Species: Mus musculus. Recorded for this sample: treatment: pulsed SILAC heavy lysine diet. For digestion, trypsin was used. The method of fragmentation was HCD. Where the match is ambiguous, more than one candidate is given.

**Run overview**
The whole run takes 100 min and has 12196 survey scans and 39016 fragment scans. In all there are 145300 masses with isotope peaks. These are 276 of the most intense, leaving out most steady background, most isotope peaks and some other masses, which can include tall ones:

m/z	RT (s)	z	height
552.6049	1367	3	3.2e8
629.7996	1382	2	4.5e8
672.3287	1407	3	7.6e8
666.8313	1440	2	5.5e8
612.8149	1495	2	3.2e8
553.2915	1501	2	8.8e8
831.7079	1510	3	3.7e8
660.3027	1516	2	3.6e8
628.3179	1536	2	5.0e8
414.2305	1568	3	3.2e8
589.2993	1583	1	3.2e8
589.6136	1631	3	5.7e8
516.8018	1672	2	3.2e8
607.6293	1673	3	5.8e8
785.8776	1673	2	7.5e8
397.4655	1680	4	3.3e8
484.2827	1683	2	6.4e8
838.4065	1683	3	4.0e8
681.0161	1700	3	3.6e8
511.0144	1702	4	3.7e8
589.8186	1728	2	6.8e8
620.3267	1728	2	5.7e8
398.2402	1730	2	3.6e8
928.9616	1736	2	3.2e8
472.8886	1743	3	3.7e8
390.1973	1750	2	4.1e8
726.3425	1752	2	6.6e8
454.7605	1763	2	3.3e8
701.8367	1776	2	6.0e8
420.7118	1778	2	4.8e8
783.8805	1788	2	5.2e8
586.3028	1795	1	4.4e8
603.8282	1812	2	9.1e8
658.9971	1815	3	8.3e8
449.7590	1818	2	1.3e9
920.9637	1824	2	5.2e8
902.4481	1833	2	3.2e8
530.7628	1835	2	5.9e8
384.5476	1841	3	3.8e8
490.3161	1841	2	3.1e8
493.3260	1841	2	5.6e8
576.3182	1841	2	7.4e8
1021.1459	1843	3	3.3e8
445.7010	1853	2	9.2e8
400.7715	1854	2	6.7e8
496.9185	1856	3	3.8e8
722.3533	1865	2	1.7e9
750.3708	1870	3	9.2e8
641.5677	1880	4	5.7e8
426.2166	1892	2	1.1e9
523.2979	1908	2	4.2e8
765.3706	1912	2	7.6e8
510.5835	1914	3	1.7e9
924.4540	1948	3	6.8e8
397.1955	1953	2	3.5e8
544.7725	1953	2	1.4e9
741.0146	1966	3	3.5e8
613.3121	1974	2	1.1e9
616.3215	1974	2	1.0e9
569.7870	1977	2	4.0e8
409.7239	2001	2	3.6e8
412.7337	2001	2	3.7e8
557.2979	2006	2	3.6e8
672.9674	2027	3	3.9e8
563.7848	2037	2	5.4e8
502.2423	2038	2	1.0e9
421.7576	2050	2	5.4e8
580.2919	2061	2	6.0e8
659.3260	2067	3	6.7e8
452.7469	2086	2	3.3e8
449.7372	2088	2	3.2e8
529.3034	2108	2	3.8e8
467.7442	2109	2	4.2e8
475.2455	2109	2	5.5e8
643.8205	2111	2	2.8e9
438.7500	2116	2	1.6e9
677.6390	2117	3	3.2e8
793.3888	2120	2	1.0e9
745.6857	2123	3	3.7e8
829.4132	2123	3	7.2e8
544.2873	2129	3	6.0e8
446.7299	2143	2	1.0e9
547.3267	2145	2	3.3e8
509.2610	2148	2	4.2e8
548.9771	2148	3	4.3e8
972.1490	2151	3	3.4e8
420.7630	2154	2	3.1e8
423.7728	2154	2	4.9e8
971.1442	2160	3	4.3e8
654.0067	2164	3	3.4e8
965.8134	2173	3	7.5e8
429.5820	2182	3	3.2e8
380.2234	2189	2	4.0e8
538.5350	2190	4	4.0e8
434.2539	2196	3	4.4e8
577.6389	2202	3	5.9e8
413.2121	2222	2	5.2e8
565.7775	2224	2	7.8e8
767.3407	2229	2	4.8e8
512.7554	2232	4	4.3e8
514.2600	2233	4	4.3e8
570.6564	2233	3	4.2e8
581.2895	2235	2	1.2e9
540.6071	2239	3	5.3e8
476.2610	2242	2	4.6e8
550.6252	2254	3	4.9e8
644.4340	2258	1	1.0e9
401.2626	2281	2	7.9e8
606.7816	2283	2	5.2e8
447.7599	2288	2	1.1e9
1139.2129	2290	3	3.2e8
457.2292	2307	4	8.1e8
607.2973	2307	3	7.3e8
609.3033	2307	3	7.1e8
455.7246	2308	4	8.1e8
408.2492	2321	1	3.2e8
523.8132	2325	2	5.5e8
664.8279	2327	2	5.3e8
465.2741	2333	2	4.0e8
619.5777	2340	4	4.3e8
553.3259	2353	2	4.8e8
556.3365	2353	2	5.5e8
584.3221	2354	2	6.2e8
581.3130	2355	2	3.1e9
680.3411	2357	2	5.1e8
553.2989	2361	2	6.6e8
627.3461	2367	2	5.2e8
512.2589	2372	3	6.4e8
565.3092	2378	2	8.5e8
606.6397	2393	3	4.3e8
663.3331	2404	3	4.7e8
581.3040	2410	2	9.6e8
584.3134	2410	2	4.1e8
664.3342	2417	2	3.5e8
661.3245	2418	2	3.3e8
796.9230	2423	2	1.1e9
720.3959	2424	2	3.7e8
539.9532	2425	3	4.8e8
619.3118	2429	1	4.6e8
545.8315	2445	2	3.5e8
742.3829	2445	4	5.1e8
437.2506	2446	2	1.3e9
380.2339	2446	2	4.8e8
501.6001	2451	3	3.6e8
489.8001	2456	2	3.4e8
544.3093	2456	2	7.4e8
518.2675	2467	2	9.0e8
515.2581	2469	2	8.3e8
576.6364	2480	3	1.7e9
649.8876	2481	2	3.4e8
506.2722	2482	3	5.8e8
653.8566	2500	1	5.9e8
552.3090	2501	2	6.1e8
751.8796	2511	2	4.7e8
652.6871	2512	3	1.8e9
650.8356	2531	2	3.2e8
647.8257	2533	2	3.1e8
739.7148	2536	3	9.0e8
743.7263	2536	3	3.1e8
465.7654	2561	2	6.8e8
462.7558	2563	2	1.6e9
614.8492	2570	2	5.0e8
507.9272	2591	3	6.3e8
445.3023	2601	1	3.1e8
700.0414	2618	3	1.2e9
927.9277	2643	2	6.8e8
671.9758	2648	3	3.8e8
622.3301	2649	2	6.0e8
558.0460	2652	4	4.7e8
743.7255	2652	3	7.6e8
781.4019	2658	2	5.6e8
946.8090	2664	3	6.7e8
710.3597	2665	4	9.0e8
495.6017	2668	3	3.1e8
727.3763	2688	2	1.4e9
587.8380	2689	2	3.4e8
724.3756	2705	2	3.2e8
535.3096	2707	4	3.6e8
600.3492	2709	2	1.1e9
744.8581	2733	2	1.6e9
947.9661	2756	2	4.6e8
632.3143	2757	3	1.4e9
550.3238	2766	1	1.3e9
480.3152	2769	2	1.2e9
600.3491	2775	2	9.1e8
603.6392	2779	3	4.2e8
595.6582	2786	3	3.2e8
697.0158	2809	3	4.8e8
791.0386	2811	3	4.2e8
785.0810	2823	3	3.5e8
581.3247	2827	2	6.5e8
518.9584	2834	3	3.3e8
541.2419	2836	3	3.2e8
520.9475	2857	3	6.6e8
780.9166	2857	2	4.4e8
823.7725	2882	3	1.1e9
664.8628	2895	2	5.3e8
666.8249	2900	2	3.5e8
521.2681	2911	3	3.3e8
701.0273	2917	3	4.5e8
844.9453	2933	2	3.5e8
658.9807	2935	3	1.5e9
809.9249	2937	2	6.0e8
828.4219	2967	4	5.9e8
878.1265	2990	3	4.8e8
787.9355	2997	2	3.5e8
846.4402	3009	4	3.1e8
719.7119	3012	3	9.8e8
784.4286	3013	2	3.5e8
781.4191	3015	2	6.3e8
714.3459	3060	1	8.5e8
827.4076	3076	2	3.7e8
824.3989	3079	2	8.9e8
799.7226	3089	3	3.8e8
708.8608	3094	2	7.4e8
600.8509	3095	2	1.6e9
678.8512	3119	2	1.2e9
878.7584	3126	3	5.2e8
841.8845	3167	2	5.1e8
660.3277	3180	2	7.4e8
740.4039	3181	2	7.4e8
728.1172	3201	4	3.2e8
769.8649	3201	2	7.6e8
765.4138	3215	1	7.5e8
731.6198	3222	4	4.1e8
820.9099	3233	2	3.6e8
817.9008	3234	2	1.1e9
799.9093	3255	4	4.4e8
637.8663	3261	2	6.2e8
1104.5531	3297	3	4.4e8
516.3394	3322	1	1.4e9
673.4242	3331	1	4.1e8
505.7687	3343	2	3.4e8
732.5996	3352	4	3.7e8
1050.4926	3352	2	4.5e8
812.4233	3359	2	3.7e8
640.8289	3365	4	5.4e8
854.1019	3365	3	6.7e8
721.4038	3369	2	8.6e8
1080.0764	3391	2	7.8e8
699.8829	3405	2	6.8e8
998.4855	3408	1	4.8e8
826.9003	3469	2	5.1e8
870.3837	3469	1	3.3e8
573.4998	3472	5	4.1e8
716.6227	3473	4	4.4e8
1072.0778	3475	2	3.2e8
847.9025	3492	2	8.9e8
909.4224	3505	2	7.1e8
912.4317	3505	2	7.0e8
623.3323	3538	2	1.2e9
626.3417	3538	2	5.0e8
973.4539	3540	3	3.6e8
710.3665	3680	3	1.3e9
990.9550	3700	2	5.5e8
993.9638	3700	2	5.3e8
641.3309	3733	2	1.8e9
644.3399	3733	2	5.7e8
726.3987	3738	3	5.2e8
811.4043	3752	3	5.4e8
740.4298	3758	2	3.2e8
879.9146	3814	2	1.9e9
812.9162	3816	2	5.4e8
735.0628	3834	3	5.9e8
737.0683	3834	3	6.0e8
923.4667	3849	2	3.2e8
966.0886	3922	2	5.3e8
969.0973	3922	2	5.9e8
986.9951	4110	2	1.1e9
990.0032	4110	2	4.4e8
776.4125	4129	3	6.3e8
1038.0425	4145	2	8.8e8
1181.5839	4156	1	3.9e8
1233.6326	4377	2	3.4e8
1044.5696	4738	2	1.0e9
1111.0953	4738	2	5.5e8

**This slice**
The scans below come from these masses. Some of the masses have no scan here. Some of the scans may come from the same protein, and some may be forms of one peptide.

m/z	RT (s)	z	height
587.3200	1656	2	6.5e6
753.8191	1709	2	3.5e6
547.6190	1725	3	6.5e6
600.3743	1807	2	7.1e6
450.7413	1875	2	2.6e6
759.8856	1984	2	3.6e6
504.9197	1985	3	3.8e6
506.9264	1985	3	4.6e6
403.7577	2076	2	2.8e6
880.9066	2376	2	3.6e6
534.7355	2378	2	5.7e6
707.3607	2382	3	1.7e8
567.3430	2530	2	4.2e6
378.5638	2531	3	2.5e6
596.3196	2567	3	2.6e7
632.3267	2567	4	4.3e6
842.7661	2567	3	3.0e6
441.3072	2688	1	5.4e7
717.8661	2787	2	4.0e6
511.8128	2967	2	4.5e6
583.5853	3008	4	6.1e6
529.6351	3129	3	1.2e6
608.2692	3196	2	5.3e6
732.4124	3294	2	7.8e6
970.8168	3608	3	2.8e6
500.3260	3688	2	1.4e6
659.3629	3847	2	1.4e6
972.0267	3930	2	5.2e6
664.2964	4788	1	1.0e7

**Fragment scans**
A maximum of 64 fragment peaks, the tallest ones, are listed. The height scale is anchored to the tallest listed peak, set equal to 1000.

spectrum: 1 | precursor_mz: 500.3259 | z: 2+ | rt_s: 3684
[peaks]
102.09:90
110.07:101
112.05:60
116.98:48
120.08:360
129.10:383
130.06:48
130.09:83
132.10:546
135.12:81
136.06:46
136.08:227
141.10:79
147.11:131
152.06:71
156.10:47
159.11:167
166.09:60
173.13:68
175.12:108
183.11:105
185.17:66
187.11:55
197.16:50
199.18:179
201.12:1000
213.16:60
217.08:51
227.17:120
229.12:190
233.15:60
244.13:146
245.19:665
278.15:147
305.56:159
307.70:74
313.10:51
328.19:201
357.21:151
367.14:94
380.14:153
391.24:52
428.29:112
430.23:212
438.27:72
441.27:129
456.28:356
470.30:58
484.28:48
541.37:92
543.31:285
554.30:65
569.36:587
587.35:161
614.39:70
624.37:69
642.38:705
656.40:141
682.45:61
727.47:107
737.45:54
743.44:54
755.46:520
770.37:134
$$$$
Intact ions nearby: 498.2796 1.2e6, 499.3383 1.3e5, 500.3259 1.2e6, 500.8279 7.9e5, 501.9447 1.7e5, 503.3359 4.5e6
Fragment matches:
132.10: y1
159.11: a2
187.11: b2
227.17: y2-H2O
245.19: y2
328.19: internal DLV
357.21: internal KDL
430.23: b4
441.27: internal DLVI
456.28: internal VKDL
543.31: b5
614.39: a6
624.37: b6-H2O
642.38: b6
727.47: a7
737.45: b7-H2O
755.46: b7
Top hit: SVKDLVILL (85%); alternatively SVKDLVLLL (10%)
The sequence fits with Ile and with Leu.
Source protein: Heat shock protein HSP 90-alpha (Hsp90aa1, P07901)

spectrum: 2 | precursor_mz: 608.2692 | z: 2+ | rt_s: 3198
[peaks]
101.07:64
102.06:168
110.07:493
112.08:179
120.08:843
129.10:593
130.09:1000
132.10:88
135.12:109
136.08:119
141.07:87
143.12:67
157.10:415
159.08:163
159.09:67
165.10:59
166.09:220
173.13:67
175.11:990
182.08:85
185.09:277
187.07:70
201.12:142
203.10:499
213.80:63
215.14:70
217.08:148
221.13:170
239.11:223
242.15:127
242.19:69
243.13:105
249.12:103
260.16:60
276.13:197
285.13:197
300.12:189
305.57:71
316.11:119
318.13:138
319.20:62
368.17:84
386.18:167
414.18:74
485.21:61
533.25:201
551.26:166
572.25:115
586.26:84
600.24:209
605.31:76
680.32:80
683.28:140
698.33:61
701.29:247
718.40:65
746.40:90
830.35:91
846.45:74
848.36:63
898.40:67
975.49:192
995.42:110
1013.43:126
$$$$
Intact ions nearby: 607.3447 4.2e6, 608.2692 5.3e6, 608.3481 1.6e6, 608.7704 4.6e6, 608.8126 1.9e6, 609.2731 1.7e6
Fragment matches:
102.06: imm E
110.07: imm H
120.08: imm F
166.09: y1
175.11: a2
185.09: b2-H2O
203.10: b2
300.12: b3-H2O
316.11: internal DAE
318.13: b3
368.17: internal FHT-H2O
386.18: internal FHT
414.18: internal EFH
485.21: internal AEFH
533.25: y4-H2O
551.26: y4
680.32: y5-H2O
698.33: y5
898.40: y7
995.42: y8-H2O
1013.43: y8
Top hit: TTDAEFHTFF (99%)
Source protein: Prothrombin (F2, P19221)

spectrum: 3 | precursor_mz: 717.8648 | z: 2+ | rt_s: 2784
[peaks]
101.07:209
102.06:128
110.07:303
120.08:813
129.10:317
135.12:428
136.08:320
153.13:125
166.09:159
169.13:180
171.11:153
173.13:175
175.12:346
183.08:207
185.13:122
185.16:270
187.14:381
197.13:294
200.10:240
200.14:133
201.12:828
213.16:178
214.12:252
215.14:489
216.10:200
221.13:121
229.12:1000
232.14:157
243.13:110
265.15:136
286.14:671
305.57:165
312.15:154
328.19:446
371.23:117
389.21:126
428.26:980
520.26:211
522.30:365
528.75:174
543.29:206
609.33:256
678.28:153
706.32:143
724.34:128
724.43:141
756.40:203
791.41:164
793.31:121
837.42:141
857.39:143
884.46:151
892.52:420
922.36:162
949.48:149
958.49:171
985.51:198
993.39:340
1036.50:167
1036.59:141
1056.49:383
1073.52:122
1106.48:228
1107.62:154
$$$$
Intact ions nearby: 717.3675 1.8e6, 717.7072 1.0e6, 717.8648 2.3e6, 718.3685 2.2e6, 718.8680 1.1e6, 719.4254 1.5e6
Fragment matches:
120.08: imm F
135.12: y1-H2O
153.13: y1
187.14: a2
197.13: b2-H2O
215.14: b2
522.30: y5
528.75: y10-NH3²⁺
609.33: y6
756.40: y7
958.49: y9
1056.49: y10-NH3
1073.52: y10
Top hit: LTFDTTFSPNTGK[Label:13C(6)] (99%)
Source protein: Non-selective voltage-gated ion channel VDAC2 (Vdac2, Q60930)

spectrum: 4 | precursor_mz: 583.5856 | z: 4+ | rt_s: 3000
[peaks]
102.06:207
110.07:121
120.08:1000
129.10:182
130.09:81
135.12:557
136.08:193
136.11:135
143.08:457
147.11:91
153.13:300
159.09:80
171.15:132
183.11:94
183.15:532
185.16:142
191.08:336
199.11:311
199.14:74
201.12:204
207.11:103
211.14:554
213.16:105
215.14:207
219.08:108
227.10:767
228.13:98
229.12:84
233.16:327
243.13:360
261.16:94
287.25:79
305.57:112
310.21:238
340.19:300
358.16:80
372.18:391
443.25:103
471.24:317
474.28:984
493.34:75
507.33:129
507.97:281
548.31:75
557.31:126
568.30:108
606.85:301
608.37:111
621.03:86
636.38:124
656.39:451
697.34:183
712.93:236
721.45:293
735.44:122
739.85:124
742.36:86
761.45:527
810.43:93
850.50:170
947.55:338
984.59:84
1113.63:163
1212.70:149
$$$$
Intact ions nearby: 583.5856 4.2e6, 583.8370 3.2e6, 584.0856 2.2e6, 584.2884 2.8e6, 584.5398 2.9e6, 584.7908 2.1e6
Fragment matches:
102.06: imm E
135.12: y1-H2O
136.08: imm Y
136.11: y1-NH3
153.13: y1
215.14: a2
243.13: b2
287.25: y2
310.21: internal PLV
340.19: internal PEL
358.16: internal EEV
372.18: b3
443.25: a4
471.24: b4
507.33: y4
507.97: y13³⁺
548.31: y9-H2O²⁺
557.31: y9²⁺
568.30: b5
606.85: y10²⁺
621.03: y16³⁺
636.38: y5
656.39: y11²⁺
697.34: b6
712.93: y12²⁺
735.44: y6
761.45: y13²⁺
810.43: b7
984.59: y8
1113.63: y9
1212.70: y10
Top hit: IEEVPELPLVVEDK[Label:13C(6)]VEGYK[Label:13C(6)]K[Label:13C(6)] (99%)
Source protein: Large ribosomal subunit protein uL4 (Rpl4, Q9D8E6)

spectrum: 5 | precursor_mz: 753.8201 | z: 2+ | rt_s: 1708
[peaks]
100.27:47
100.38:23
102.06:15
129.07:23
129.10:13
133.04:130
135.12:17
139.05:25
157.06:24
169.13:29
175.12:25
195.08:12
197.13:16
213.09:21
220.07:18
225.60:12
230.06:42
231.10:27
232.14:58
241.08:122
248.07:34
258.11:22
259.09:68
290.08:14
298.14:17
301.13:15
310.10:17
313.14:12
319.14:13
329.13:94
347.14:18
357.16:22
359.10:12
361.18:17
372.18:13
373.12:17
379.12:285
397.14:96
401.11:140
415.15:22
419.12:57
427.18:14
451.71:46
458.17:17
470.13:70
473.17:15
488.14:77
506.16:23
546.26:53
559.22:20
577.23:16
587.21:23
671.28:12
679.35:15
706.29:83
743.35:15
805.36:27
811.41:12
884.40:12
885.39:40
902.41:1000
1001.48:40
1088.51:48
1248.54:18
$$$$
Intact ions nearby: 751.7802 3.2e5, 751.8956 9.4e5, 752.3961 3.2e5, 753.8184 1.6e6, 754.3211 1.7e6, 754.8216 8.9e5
Fragment matches:
102.06: a1
133.04: imm C(cam)
169.13: internal VP-CO
175.12: y1
197.13: internal VP
220.07: internal C[Carbamidomethyl]S-CO
230.06: internal C[Carbamidomethyl]S-H2O
231.10: a2
232.14: y2
241.08: b2-H2O
248.07: internal C[Carbamidomethyl]S
258.11: internal QE
259.09: b2
290.08: internal EC[Carbamidomethyl]
329.13: internal C[Carbamidomethyl]SV-H2O
347.14: internal C[Carbamidomethyl]SV
357.16: internal PVC[Carbamidomethyl]
361.18: y3
401.11: b3-H2O
419.12: b3
451.71: y8²⁺
488.14: b4-H2O
506.16: b4
546.26: y5
587.21: b5-H2O
671.28: internal PVC[Carbamidomethyl]GQE
706.29: y6
805.36: y7
884.40: y8-H2O
885.39: y8-NH3
902.41: y8
1001.48: y9
1088.51: y10
1248.54: y11
Top hit: EEC[Carbamidomethyl]SVPVC[Carbamidomethyl]GQEGR (99%)
Source protein: Prothrombin (F2, P19221)

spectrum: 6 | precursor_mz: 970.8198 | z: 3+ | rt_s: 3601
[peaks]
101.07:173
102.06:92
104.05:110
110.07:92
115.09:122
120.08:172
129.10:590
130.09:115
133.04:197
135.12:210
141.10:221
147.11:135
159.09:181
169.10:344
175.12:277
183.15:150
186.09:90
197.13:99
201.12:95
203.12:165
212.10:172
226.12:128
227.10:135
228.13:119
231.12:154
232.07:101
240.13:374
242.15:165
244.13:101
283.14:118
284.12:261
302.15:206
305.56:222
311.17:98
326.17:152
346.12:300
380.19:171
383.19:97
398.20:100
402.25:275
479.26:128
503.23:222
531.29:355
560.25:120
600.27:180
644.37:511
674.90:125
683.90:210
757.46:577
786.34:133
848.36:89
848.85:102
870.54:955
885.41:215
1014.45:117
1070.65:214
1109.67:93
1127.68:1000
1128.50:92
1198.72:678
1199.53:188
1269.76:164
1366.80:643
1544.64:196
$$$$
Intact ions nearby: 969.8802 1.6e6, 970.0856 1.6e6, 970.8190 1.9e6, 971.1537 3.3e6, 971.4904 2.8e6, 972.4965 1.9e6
Fragment matches:
102.06: imm E
133.04: imm C(cam)
141.10: internal PA-CO
169.10: internal PA
175.12: y1
186.09: internal NA
201.12: internal TV
212.10: internal NP
226.12: b2-H2O
227.10: b2-NH3
228.13: internal NL
232.07: internal AC[Carbamidomethyl]
240.13: internal PAA
244.13: b2
283.14: internal ANP
284.12: internal GPE
326.17: internal PEV
346.12: internal NAC[Carbamidomethyl]
383.19: internal VGPE
398.20: internal PAAGT
402.25: y3
503.23: b4
531.29: y4
560.25: b5
600.27: b11²⁺
644.37: y5
674.90: y13-H2O²⁺
683.90: y13²⁺
757.46: y6
786.34: b7
848.36: b16-NH3²⁺
848.85: b16-NH3²⁺+i
870.54: y7
885.41: b8
1014.45: b9
1070.65: y9
1109.67: y10-H2O
1127.68: y10
1128.50: b10
1198.72: y11
1199.53: b11
1269.76: y12
1366.80: y13
1544.64: b14
Top hit: KDC[Carbamidomethyl]VGPEVENAC[Carbamidomethyl]ANPAAGTVILLENLR (99%)
Source protein: Phosphoglycerate kinase 1 (Pgk1, P09411)

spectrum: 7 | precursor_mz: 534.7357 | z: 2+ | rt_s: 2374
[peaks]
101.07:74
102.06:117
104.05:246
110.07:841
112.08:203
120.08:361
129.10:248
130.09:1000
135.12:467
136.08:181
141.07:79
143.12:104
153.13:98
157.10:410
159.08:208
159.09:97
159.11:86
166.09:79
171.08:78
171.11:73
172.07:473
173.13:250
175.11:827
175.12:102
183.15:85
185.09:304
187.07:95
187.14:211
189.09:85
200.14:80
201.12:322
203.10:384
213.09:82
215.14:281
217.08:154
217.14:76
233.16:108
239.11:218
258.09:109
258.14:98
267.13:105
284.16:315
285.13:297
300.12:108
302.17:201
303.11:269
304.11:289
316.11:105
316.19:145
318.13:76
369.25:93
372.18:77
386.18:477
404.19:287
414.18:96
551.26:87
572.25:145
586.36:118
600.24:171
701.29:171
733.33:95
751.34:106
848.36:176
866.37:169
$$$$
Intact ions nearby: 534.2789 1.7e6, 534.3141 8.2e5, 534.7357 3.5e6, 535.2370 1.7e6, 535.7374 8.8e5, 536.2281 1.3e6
Relative to scan 2, the neutral mass is about 147.07 Da lighter. Recurring here: scan 2's b2, b3 and y1. Shifted by that mass: that scan's y4 to 404.19 (y3 here), y5 to 551.26 (y4 here), y7 to 751.34 (y6 here), y8 to 866.37 (y7 here).
Fragment matches:
102.06: imm E
110.07: imm H
120.08: imm F
166.09: y1
175.11: a2
185.09: b2-H2O
203.10: b2
267.13: y2
300.12: b3-H2O
316.11: internal DAE
318.13: b3
386.18: y3-H2O
404.19: y3
414.18: internal EFH
551.26: y4
733.33: y6-H2O
751.34: y6
848.36: y7-H2O
866.37: y7
Top hit: TTDAEFHTF (99%)
Source protein: Prothrombin (F2, P19221)

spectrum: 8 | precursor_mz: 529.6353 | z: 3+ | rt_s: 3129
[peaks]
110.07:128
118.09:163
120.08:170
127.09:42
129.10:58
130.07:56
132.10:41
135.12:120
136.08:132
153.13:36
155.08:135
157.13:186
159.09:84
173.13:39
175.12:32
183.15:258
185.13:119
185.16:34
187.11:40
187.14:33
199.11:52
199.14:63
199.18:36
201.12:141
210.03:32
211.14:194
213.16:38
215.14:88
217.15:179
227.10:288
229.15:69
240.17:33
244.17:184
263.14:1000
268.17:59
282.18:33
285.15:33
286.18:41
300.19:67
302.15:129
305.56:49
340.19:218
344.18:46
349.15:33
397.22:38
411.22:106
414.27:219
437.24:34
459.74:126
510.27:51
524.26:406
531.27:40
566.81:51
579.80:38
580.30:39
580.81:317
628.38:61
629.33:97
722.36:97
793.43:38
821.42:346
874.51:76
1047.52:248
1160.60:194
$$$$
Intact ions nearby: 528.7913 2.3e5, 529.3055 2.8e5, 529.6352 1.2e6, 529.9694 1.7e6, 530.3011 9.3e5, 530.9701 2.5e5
Fragment matches:
110.07: imm H
118.09: y1
199.14: y2-H2O
217.15: y2
340.19: internal PEL
411.22: b7²⁺
437.24: internal PELP
459.74: b8²⁺
524.26: b9²⁺
580.81: b10²⁺
629.33: b11²⁺
722.36: b6
793.43: a7
821.42: b7
1047.52: b9
1160.60: b10
Top hit: GHRIEEVPELPLVV (99%)
Source protein: Large ribosomal subunit protein uL4 (Rpl4, Q9D8E6)

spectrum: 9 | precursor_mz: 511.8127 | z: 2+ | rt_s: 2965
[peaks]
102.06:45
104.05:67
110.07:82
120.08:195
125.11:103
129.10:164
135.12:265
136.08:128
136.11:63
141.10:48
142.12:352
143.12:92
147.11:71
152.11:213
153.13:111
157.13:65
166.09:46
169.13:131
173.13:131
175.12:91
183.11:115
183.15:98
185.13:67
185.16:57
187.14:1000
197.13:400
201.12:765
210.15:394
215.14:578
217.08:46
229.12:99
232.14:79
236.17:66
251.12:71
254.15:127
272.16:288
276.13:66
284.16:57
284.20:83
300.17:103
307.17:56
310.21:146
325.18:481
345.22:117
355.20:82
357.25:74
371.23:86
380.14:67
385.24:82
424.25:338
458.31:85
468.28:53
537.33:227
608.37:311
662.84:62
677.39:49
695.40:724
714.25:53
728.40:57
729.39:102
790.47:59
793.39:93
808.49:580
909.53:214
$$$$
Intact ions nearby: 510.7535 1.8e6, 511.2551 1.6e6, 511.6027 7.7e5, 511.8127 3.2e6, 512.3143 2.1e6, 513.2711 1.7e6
Fragment matches:
135.12: y1-H2O
136.11: y1-NH3
153.13: y1
157.13: internal AL-CO
173.13: internal LS-CO
183.11: internal LS-H2O
185.13: internal AL
187.14: a2
197.13: b2-H2O
201.12: internal LS
210.15: y2
215.14: b2
254.15: internal LSA-H2O
272.16: internal LSA
284.20: internal ALV
307.17: y3-H2O
310.21: b3-H2O
325.18: y3
371.23: internal SALV
385.24: internal LSAL
424.25: y4
468.28: b5-H2O
537.33: y5
608.37: y6
677.39: y7-H2O
695.40: y7
790.47: y8-H2O
808.49: y8
909.53: y9
Top hit: LTLSALVDGK[Label:13C(6)] (99%)
Source protein: Non-selective voltage-gated ion channel VDAC2 (Vdac2, Q60930)

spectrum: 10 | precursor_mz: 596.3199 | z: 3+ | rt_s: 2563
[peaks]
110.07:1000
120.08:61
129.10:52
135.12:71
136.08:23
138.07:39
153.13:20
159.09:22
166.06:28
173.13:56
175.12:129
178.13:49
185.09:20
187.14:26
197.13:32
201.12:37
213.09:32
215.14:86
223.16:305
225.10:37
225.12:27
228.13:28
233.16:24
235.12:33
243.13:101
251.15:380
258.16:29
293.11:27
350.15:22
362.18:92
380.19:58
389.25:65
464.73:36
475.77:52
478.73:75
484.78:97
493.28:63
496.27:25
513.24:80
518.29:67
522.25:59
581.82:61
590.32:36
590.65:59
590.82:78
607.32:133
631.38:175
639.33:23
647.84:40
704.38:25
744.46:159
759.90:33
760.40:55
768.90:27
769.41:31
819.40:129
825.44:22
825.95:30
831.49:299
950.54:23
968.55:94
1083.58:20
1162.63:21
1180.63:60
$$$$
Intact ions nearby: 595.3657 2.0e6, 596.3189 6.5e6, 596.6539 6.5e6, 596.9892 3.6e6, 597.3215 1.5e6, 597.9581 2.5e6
Fragment matches:
110.07: imm H
173.13: internal SI-CO
175.12: y1
185.09: internal PD-CO
187.14: internal TL-CO
197.13: internal TL-H2O
201.12: internal SI
213.09: internal PD
215.14: internal TL
223.16: a2
225.10: internal HS
225.12: internal LE-H2O
228.13: internal IN
243.13: internal LE
251.15: b2
350.15: internal PDH
362.18: b3-H2O
380.19: b3
389.25: y3
475.77: y8-H2O²⁺
478.73: b8²⁺
484.78: y8²⁺
493.28: b4
513.24: b9-H2O²⁺
518.29: y4
522.25: b9²⁺
581.82: y10-H2O²⁺
590.32: precursor-H2O³⁺
590.65: precursor-NH3³⁺
590.82: y10²⁺
607.32: b5
631.38: y5
639.33: y11-NH3²⁺
647.84: y11²⁺
744.46: y6
759.90: y13-H2O²⁺
760.40: y13-H2O²⁺+i
768.90: y13²⁺
769.41: y13²⁺+i
819.40: b7
825.44: y14²⁺
825.95: y14²⁺+i
831.49: y7
950.54: y8-H2O
968.55: y8
1083.58: y9
1162.63: y10-H2O
1180.63: y10
Top hit: HLEINPDHSIIETLR (99%)
Source protein: Heat shock protein HSP 90-alpha (Hsp90aa1, P07901)

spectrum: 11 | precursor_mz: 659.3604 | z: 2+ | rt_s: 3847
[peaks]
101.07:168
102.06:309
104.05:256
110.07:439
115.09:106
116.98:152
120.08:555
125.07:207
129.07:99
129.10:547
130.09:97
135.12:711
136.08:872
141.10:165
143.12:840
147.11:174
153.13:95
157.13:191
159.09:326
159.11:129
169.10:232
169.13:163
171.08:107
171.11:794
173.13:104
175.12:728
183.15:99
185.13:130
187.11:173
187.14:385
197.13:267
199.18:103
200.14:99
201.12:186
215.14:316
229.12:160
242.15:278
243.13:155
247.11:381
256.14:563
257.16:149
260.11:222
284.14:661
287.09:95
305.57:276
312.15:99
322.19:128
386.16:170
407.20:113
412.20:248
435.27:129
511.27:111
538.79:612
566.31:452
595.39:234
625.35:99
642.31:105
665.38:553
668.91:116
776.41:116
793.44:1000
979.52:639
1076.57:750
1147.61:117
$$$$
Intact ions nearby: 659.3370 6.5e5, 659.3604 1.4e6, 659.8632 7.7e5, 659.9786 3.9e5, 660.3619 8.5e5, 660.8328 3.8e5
Fragment matches:
101.07: imm Q
104.05: imm M
120.08: imm F
141.10: internal AP-CO
143.12: a2
157.13: internal IA-CO
159.09: imm W
169.10: internal AP
171.11: b2
175.12: y1
185.13: internal IA
242.15: b3
256.14: internal PW-CO
284.14: internal PW
322.19: y2
412.20: internal PWQ
435.27: y3
511.27: internal PWQV
538.79: y8²⁺
566.31: y4
642.31: internal PWQVM
665.38: y5
776.41: y6-NH3
793.44: y6
979.52: y7
1076.57: y8
1147.61: y9
Top hit: GIAPWQVMLFR (99%)
Source protein: Prothrombin (F2, P19221)

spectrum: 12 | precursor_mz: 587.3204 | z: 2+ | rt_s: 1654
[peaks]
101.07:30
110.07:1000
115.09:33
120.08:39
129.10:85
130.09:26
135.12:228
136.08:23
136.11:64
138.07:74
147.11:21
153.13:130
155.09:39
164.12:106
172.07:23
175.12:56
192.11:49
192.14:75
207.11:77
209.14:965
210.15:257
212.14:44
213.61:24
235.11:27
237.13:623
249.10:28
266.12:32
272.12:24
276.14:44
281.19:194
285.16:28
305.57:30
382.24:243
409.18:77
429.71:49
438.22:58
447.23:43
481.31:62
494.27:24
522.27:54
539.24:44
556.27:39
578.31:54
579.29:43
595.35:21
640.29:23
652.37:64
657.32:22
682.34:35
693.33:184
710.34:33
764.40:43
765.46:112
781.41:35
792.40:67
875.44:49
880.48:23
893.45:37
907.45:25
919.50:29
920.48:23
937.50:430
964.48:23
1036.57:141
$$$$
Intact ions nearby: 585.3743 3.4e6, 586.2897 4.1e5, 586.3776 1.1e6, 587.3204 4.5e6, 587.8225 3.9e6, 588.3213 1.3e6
Fragment matches:
110.07: imm H
135.12: y1-H2O
136.11: y1-NH3
153.13: y1
172.07: internal GN
192.14: y2-H2O
209.14: a2
210.15: y2
237.13: b2
272.12: internal VGD
276.14: b3-H2O
281.19: y3
285.16: internal LGN
382.24: y4
409.18: b4
438.22: b9-H2O²⁺
447.23: b9²⁺
481.31: y5
494.27: a5
522.27: b5
578.31: precursor-H2O²⁺
579.29: b6
595.35: y6
652.37: y7
693.33: b7
764.40: a8
765.46: y8
792.40: b8
875.44: b9-H2O
880.48: y9
893.45: b9
919.50: y10-H2O
920.48: y10-NH3
937.50: y10
964.48: b10
1036.57: y11
Top hit: HVGDLGNVTAGK[Label:13C(6)] (99%)
Source protein: Superoxide dismutase [Cu-Zn] (Sod1, P08228)

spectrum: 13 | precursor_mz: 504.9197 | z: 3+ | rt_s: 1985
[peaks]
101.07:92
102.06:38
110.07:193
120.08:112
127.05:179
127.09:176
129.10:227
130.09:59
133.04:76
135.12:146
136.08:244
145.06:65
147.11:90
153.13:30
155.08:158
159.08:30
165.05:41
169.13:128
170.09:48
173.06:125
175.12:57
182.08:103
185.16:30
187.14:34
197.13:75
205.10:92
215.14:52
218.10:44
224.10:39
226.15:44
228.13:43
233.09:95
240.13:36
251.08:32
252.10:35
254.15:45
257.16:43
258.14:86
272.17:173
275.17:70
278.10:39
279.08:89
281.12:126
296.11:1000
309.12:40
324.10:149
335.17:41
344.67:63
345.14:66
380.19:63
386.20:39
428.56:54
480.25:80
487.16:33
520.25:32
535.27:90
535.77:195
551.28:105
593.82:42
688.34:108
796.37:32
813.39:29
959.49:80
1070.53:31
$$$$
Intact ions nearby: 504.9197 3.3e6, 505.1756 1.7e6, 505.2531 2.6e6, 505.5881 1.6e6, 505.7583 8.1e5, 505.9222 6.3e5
Fragment matches:
101.07: imm Q
102.06: imm E
110.07: imm H
120.08: imm F
129.10: y1-H2O
130.09: y1-NH3
145.06: a2
147.11: y1
173.06: b2
254.15: internal GPV
257.16: y2-H2O
258.14: y2-NH3
275.17: y2
309.12: b4-H2O
344.67: y5²⁺
386.20: y3-H2O
428.56: y11³⁺
480.25: y8²⁺
535.27: y9-H2O²⁺
535.77: y9-NH3²⁺
551.28: y4
593.82: y10²⁺
688.34: y5
959.49: y8
1070.53: y9-NH3
Top hit: GDGPVQGTIHFEQK (99%)
Source protein: Superoxide dismutase [Cu-Zn] (Sod1, P08228)

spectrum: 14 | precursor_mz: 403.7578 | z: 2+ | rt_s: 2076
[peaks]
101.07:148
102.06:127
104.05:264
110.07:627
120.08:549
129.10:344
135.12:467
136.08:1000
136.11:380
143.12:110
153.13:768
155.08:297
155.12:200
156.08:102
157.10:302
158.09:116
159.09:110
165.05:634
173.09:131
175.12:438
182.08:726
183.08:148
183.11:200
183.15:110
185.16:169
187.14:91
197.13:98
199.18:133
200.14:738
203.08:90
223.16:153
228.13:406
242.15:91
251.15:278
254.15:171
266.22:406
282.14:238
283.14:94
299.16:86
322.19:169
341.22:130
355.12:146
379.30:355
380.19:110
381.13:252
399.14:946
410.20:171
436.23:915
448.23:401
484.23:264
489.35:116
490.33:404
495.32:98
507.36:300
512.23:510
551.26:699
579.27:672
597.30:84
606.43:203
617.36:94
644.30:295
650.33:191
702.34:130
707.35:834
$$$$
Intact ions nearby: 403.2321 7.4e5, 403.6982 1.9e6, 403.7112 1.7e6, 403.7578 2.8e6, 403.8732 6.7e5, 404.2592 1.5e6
Fragment matches:
101.07: imm Q
102.06: a1
135.12: y1-H2O
136.11: y1-NH3
153.13: y1
173.09: a2
183.08: b2-H2O
266.22: y2
282.14: b3-H2O
379.30: y3
410.20: b4-H2O
489.35: y4-H2O
490.33: y4-NH3
507.36: y4
606.43: y5
Top hit: EAVQLLK[Label:13C(6)] (99%)
Source protein: Large ribosomal subunit protein uL4 (Rpl4, Q9D8E6)

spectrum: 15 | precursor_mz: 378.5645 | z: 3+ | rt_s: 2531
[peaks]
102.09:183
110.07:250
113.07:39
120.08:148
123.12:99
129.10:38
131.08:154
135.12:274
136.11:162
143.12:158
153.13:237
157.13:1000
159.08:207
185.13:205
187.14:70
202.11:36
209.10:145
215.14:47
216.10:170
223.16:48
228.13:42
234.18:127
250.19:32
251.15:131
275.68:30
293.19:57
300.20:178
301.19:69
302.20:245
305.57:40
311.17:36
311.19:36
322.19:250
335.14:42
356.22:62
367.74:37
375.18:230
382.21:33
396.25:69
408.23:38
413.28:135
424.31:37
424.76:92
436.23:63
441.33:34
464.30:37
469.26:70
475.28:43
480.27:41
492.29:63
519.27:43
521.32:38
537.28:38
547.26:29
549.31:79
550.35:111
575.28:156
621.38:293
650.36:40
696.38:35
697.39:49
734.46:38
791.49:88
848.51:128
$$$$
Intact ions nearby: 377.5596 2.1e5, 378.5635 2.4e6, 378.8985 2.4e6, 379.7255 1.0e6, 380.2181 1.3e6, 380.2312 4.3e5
Fragment matches:
110.07: imm H
120.08: imm F
131.08: internal TG-CO
135.12: y1-H2O
136.11: y1-NH3
153.13: y1
157.13: a2
159.08: internal TG
185.13: b2
187.14: internal LT-CO
209.10: internal AH
215.14: internal LT
216.10: internal TGG
223.16: internal HL-CO
228.13: internal GGI
251.15: internal HL
275.68: y4²⁺
300.20: y2
311.19: y5²⁺
322.19: internal IAH
367.74: y6²⁺
382.21: b5-H2O
396.25: y7²⁺
413.28: y3
424.76: y8²⁺
469.26: internal AHLF
475.28: y9²⁺
550.35: y4
621.38: y5
734.46: y6
791.49: y7
848.51: y8
Top hit: ALTGGIAHLFK[Label:13C(6)] (99%)
Source protein: Dihydrolipoyl dehydrogenase, mitochondrial (Dld, O08749)

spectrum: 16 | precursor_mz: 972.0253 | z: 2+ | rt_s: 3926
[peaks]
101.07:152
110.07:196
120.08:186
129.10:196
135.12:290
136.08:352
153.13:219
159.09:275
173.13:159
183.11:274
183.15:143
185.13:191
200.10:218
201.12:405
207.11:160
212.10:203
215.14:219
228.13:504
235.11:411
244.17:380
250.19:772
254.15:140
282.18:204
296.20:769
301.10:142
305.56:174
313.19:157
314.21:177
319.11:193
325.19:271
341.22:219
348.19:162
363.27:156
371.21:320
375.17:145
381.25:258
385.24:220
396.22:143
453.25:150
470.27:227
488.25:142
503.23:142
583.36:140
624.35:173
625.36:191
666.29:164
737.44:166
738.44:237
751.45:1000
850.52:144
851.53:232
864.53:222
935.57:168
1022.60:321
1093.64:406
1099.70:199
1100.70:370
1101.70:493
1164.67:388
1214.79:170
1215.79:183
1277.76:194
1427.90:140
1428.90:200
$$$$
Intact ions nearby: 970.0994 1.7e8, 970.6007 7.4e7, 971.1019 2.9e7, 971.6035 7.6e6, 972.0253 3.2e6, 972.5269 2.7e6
Fragment matches:
135.12: y1-H2O
136.08: imm Y
153.13: y1
207.11: a2
235.11: b2
282.18: internal ALP
301.10: internal C[Carbamidomethyl]SA-H2O
319.11: internal C[Carbamidomethyl]SA
348.19: b3
371.21: y3
381.25: internal PALV
453.25: y4-NH3
470.27: y4
583.36: y5
666.29: b6
751.45: y7
864.53: y8
935.57: y9
1022.60: y10
1093.64: y11
1164.67: y12
1277.76: y13
Top hit: YAIC[Carbamidomethyl]SALAASALPALVMSK[Label:13C(6)] (99%)
Source protein: Large ribosomal subunit protein uL4 (Rpl4, Q9D8E6)

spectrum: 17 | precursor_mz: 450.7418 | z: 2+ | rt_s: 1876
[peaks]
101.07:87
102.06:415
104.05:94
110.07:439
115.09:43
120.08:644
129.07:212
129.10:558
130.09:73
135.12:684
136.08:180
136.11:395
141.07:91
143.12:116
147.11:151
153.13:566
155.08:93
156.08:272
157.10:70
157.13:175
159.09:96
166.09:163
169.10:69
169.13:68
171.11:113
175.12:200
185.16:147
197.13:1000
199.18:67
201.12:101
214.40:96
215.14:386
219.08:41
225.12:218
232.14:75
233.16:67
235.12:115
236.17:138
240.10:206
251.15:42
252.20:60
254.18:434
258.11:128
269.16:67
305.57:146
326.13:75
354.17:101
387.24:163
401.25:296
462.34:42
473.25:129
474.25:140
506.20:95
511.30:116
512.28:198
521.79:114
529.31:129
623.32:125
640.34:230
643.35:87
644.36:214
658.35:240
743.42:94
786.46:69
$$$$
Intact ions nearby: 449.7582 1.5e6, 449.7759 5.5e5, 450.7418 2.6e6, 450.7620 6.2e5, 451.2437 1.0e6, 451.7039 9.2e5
Fragment matches:
101.07: imm Q
102.06: a1
120.08: imm F
135.12: y1-H2O
136.11: y1-NH3
153.13: y1
215.14: a2
225.12: b2-H2O
236.17: y2-H2O
254.18: y2
354.17: b3-H2O
401.25: y3
511.30: y4-H2O
512.28: y4-NH3
529.31: y4
640.34: y5-H2O
658.35: y5
Top hit: ELEQFTK[Label:13C(6)] (99%)
Source protein: NADH dehydrogenase [ubiquinone] 1 beta subcomplex subunit 10 (Ndufb10, Q9DCS9)

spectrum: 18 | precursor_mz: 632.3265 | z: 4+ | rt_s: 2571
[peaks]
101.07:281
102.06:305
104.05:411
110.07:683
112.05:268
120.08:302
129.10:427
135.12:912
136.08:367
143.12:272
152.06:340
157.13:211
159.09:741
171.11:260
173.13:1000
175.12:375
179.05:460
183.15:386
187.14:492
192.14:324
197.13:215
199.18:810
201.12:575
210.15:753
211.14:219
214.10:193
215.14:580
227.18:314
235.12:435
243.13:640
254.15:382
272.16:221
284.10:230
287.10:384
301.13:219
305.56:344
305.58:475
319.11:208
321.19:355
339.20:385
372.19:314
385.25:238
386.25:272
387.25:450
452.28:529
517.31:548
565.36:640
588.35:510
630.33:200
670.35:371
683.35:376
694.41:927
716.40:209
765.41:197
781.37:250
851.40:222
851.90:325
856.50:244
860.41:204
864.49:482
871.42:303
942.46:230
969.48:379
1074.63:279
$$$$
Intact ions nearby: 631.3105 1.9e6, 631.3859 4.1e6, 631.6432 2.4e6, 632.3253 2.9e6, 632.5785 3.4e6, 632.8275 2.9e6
Fragment matches:
102.06: imm E
110.07: imm H
135.12: y1-H2O
159.09: imm W
192.14: y2-H2O
210.15: y2
254.15: internal ASL-H2O
272.16: internal ASL
284.10: b2-NH3
301.13: b2
321.19: y3-H2O
339.20: y3
452.28: y4
565.36: y5
694.41: y6
781.37: b15²⁺
851.40: b17-H2O²⁺
851.90: b17-H2O²⁺+i
860.41: b17²⁺
Top hit: WNTEDK[Label:13C(6)]VSHVSTGGGASLELLEGK[Label:13C(6)] (90%)
Source protein: Phosphoglycerate kinase 1 (Pgk1, P09411)

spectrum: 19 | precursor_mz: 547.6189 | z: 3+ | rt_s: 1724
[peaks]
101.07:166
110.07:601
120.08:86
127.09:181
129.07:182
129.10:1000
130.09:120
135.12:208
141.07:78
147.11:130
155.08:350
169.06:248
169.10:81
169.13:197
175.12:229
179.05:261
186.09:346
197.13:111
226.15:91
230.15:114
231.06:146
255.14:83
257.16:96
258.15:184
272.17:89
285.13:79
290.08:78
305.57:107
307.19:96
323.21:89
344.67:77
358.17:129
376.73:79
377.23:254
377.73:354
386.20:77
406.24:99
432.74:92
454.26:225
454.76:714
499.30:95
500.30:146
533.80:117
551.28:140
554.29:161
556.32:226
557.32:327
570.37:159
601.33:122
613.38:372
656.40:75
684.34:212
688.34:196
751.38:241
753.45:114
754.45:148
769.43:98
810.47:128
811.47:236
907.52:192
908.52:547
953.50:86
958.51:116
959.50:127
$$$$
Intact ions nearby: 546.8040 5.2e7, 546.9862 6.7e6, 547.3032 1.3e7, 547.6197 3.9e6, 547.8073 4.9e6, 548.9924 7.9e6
Compared with scan 13, this peptide measures about 128.10 Da heavier. The peaks in common include that scan's y1, y4, y5, y5²⁺ and y8.
Fragment matches:
101.07: imm Q
110.07: imm H
120.08: imm F
129.10: y1-H2O
130.09: y1-NH3
147.11: y1
169.10: b2-NH3
257.16: y2-H2O
258.15: y2-NH3
344.67: y5²⁺
358.17: b4
386.20: y3-H2O
551.28: y4
554.29: b6
688.34: y5
953.50: b10
959.50: y8
Top hit: KGDGPVQGTIHFEQK (90%)
Source protein: Superoxide dismutase [Cu-Zn] (Sod1, P08228)

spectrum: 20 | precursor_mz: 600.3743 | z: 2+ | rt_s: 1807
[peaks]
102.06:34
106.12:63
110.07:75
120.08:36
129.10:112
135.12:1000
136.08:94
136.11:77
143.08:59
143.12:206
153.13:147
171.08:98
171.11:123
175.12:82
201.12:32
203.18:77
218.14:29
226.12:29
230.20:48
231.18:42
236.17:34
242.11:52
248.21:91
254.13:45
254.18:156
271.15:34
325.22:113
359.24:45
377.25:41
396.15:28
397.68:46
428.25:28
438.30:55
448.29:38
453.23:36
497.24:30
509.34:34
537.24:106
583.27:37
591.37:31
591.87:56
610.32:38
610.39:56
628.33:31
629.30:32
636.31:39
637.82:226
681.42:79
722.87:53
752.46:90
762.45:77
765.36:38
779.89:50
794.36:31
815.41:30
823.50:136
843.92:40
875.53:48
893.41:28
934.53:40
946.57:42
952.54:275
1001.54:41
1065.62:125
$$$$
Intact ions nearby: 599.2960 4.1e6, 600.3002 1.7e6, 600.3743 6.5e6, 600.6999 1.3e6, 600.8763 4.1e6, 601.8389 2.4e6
Fragment matches:
102.06: imm E
135.12: y1-H2O
136.11: y1-NH3
153.13: y1
230.20: b2-H2O
231.18: b2-NH3
236.17: y2-H2O
248.21: b2
254.18: y2
325.22: y3
359.24: b3-H2O
377.25: b3
438.30: y4
448.29: b4
509.34: y5
591.37: precursor-H2O²⁺
591.87: precursor-NH3²⁺
610.39: y6
681.42: y7
752.46: y8
762.45: b8
823.50: y9
875.53: b9
934.53: y10-H2O
946.57: b10
952.54: y10
1065.62: y11
Top hit: K[Label:13C(6)]LEAAATALATK[Label:13C(6)] (99%)
Source protein: Large ribosomal subunit protein uL4 (Rpl4, Q9D8E6)

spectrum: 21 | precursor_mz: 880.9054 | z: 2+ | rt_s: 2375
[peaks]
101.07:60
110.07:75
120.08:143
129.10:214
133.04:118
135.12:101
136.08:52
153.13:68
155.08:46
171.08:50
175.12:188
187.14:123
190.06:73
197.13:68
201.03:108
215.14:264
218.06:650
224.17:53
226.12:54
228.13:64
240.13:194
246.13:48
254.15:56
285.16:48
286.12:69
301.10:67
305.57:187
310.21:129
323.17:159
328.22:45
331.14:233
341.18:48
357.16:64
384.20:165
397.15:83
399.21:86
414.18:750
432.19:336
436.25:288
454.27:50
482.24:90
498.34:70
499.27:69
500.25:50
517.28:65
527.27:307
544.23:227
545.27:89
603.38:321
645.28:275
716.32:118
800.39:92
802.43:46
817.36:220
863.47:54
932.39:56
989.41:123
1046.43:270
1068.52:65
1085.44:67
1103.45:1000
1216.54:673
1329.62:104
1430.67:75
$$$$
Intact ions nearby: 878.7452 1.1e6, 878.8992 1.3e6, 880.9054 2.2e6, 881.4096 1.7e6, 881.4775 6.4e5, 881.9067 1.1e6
Fragment matches:
133.04: imm C(cam)
135.12: y1-H2O
153.13: y1
187.14: internal IT-CO
190.06: a2
197.13: internal IT-H2O
215.14: internal IT
218.06: b2
224.17: y2
228.13: internal IGG
285.16: internal IGGG
310.21: internal ITI-H2O
328.22: internal ITI
331.14: b3
384.20: y3
414.18: b4-H2O
432.19: b4
517.28: a5
527.27: b5-H2O
544.23: y4
545.27: b5
645.28: y5
716.32: y6
817.36: y7
932.39: y8
989.41: y9
1046.43: y10
1085.44: y11-H2O
1103.45: y11
1216.54: y12
1329.62: y13
1430.67: y14
Top hit: GC[Carbamidomethyl]ITIIGGGDTATC[Carbamidomethyl]C[Carbamidomethyl]AK[Label:13C(6)] (99%)
Source protein: Phosphoglycerate kinase 1 (Pgk1, P09411)

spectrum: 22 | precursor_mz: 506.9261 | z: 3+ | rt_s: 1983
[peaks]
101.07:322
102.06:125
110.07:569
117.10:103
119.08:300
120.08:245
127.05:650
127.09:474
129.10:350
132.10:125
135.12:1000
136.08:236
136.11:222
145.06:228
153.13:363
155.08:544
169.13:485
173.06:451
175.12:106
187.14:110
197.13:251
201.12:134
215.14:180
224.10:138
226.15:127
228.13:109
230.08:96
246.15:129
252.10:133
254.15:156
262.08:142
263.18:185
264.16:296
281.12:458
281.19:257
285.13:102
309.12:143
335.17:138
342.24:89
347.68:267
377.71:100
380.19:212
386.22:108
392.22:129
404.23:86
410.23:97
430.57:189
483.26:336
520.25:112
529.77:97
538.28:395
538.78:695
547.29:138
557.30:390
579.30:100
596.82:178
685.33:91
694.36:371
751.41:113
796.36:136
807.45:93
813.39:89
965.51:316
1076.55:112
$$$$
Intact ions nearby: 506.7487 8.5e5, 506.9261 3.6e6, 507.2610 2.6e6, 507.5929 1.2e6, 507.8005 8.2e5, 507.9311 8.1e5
Against scan 13, the neutral mass is about 6.02 Da heavier. Shared peaks include that scan's b2. Shifted by that mass, divided by the ion's charge: that scan's y1 to 153.13, y2 to 281.19, y4 to 557.30, y5 to 694.36, y5²⁺ to 347.68.
Fragment matches:
101.07: imm Q
102.06: imm E
110.07: imm H
120.08: imm F
127.09: internal GP-CO
135.12: y1-H2O
136.11: y1-NH3
145.06: a2
153.13: y1
155.08: internal GP
169.13: internal PV-CO
173.06: b2
187.14: internal TI-CO
197.13: internal PV
215.14: internal TI
228.13: internal VQ
230.08: b3
254.15: internal GPV
263.18: y2-H2O
264.16: y2-NH3
281.19: y2
285.13: internal HF
309.12: b4-H2O
347.68: y5²⁺
392.22: y3-H2O
404.23: y6²⁺
410.23: y3
430.57: y11³⁺
483.26: y8²⁺
538.28: y9-H2O²⁺
538.78: y9-NH3²⁺
547.29: y9²⁺
557.30: y4
596.82: y10²⁺
694.36: y5
807.45: y6
965.51: y8
1076.55: y9-NH3
Top hit: GDGPVQGTIHFEQK[Label:13C(6)] (99%)
Source protein: Superoxide dismutase [Cu-Zn] (Sod1, P08228)

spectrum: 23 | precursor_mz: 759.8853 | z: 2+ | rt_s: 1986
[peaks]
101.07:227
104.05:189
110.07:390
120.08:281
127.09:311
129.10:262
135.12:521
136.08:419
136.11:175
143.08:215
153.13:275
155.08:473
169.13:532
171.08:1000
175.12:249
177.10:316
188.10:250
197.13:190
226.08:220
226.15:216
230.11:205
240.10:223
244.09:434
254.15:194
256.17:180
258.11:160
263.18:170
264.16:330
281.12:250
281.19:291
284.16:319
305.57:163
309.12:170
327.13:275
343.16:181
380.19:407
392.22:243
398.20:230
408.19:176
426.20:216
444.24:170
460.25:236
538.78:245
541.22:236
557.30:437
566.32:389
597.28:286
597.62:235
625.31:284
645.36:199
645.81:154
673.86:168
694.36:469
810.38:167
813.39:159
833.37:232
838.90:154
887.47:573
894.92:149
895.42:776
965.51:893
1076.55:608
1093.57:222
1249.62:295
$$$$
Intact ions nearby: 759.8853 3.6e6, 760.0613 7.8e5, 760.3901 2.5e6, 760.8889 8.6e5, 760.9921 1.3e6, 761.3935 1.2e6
The same neutral mass as scan 22, in a different charge state and at about the same time. Recurring here: that scan's y1, y2, y4, y5 and y8.
Fragment matches:
101.07: imm Q
110.07: imm H
120.08: imm F
135.12: y1-H2O
136.11: y1-NH3
153.13: y1
254.15: internal GPV
263.18: y2-H2O
264.16: y2-NH3
281.19: y2
309.12: b4-H2O
327.13: b4
392.22: y3-H2O
398.20: a5
408.19: b5-H2O
426.20: b5
538.78: y9-NH3²⁺
557.30: y4
673.86: y12²⁺
694.36: y5
965.51: y8
1076.55: y9-NH3
1093.57: y9
Top hit: GDGPVQGTIHFEQK[Label:13C(6)] (99%)
Source protein: Superoxide dismutase [Cu-Zn] (Sod1, P08228)

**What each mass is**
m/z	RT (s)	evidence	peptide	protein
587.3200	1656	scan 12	HVGDLGNVTAGK[Label:13C(6)]	Sod1
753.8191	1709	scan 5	EEC[Carbamidomethyl]SVPVC[Carbamidomethyl]GQEGR	F2
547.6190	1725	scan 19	KGDGPVQGTIHFEQK	Sod1
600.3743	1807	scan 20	K[Label:13C(6)]LEAAATALATK[Label:13C(6)]	Rpl4
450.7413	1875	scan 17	ELEQFTK[Label:13C(6)]	Ndufb10
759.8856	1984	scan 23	GDGPVQGTIHFEQK[Label:13C(6)]	Sod1
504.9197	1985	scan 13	GDGPVQGTIHFEQK	Sod1
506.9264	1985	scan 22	GDGPVQGTIHFEQK[Label:13C(6)]	Sod1
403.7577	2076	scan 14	EAVQLLK[Label:13C(6)]	Rpl4
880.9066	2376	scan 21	GC[Carbamidomethyl]ITIIGGGDTATC[Carbamidomethyl]C[Carbamidomethyl]AK[Label:13C(6)]	Pgk1
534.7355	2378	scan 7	TTDAEFHTF	F2
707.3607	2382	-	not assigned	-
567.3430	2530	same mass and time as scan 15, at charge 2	ALTGGIAHLFK[Label:13C(6)]	Dld
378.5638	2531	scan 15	ALTGGIAHLFK[Label:13C(6)]	Dld
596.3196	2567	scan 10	HLEINPDHSIIETLR	Hsp90aa1
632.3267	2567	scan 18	WNTEDK[Label:13C(6)]VSHVSTGGGASLELLEGK[Label:13C(6)]	Pgk1
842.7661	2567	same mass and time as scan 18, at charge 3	WNTEDK[Label:13C(6)]VSHVSTGGGASLELLEGK[Label:13C(6)]	Pgk1
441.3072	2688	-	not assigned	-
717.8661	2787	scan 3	LTFDTTFSPNTGK[Label:13C(6)]	Vdac2
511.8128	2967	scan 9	LTLSALVDGK[Label:13C(6)]	Vdac2
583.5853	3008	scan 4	IEEVPELPLVVEDK[Label:13C(6)]VEGYK[Label:13C(6)]K[Label:13C(6)]	Rpl4
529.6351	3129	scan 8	GHRIEEVPELPLVV	Rpl4
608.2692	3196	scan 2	TTDAEFHTFF	F2
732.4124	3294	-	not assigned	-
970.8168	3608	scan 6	KDC[Carbamidomethyl]VGPEVENAC[Carbamidomethyl]ANPAAGTVILLENLR	Pgk1
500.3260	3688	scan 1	SVKDLVILL	Hsp90aa1
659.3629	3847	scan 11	GIAPWQVMLFR	F2
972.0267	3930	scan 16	YAIC[Carbamidomethyl]SALAASALPALVMSK[Label:13C(6)]	Rpl4
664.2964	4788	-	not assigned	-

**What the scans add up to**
- Scans 1 and 10: 2 peptides of Heat shock protein HSP 90-alpha (Hsp90aa1, P07901). These scans cover residues 634-648 and 659-667 of its 733 residues.
- Scans 2, 5, 7 and 11: 4 peptides of Prothrombin (F2, P19221). These scans cover residues 180-192, 312-321 and 370-380 of its 618 residues.
- Scans 3 and 9: 2 peptides of Non-selective voltage-gated ion channel VDAC2 (Vdac2, Q60930). These scans cover residues 109-121 and 269-278 of its 295 residues.
- Scans 4, 8, 14, 16 and 20: 5 peptides of Large ribosomal subunit protein uL4 (Rpl4, Q9D8E6). These scans cover residues 122-163, 166-172 and 353-364 of its 419 residues.
- Scans 6, 18 and 21: 3 peptides of Phosphoglycerate kinase 1 (Pgk1, P09411). These scans cover residues 97-123 and 366-406 of its 417 residues.
- Scans 12, 13, 19, 22 and 23: 3 peptides of Superoxide dismutase [Cu-Zn] (Sod1, P08228). These scans cover residues 10-24 and 81-92 of its 154 residues.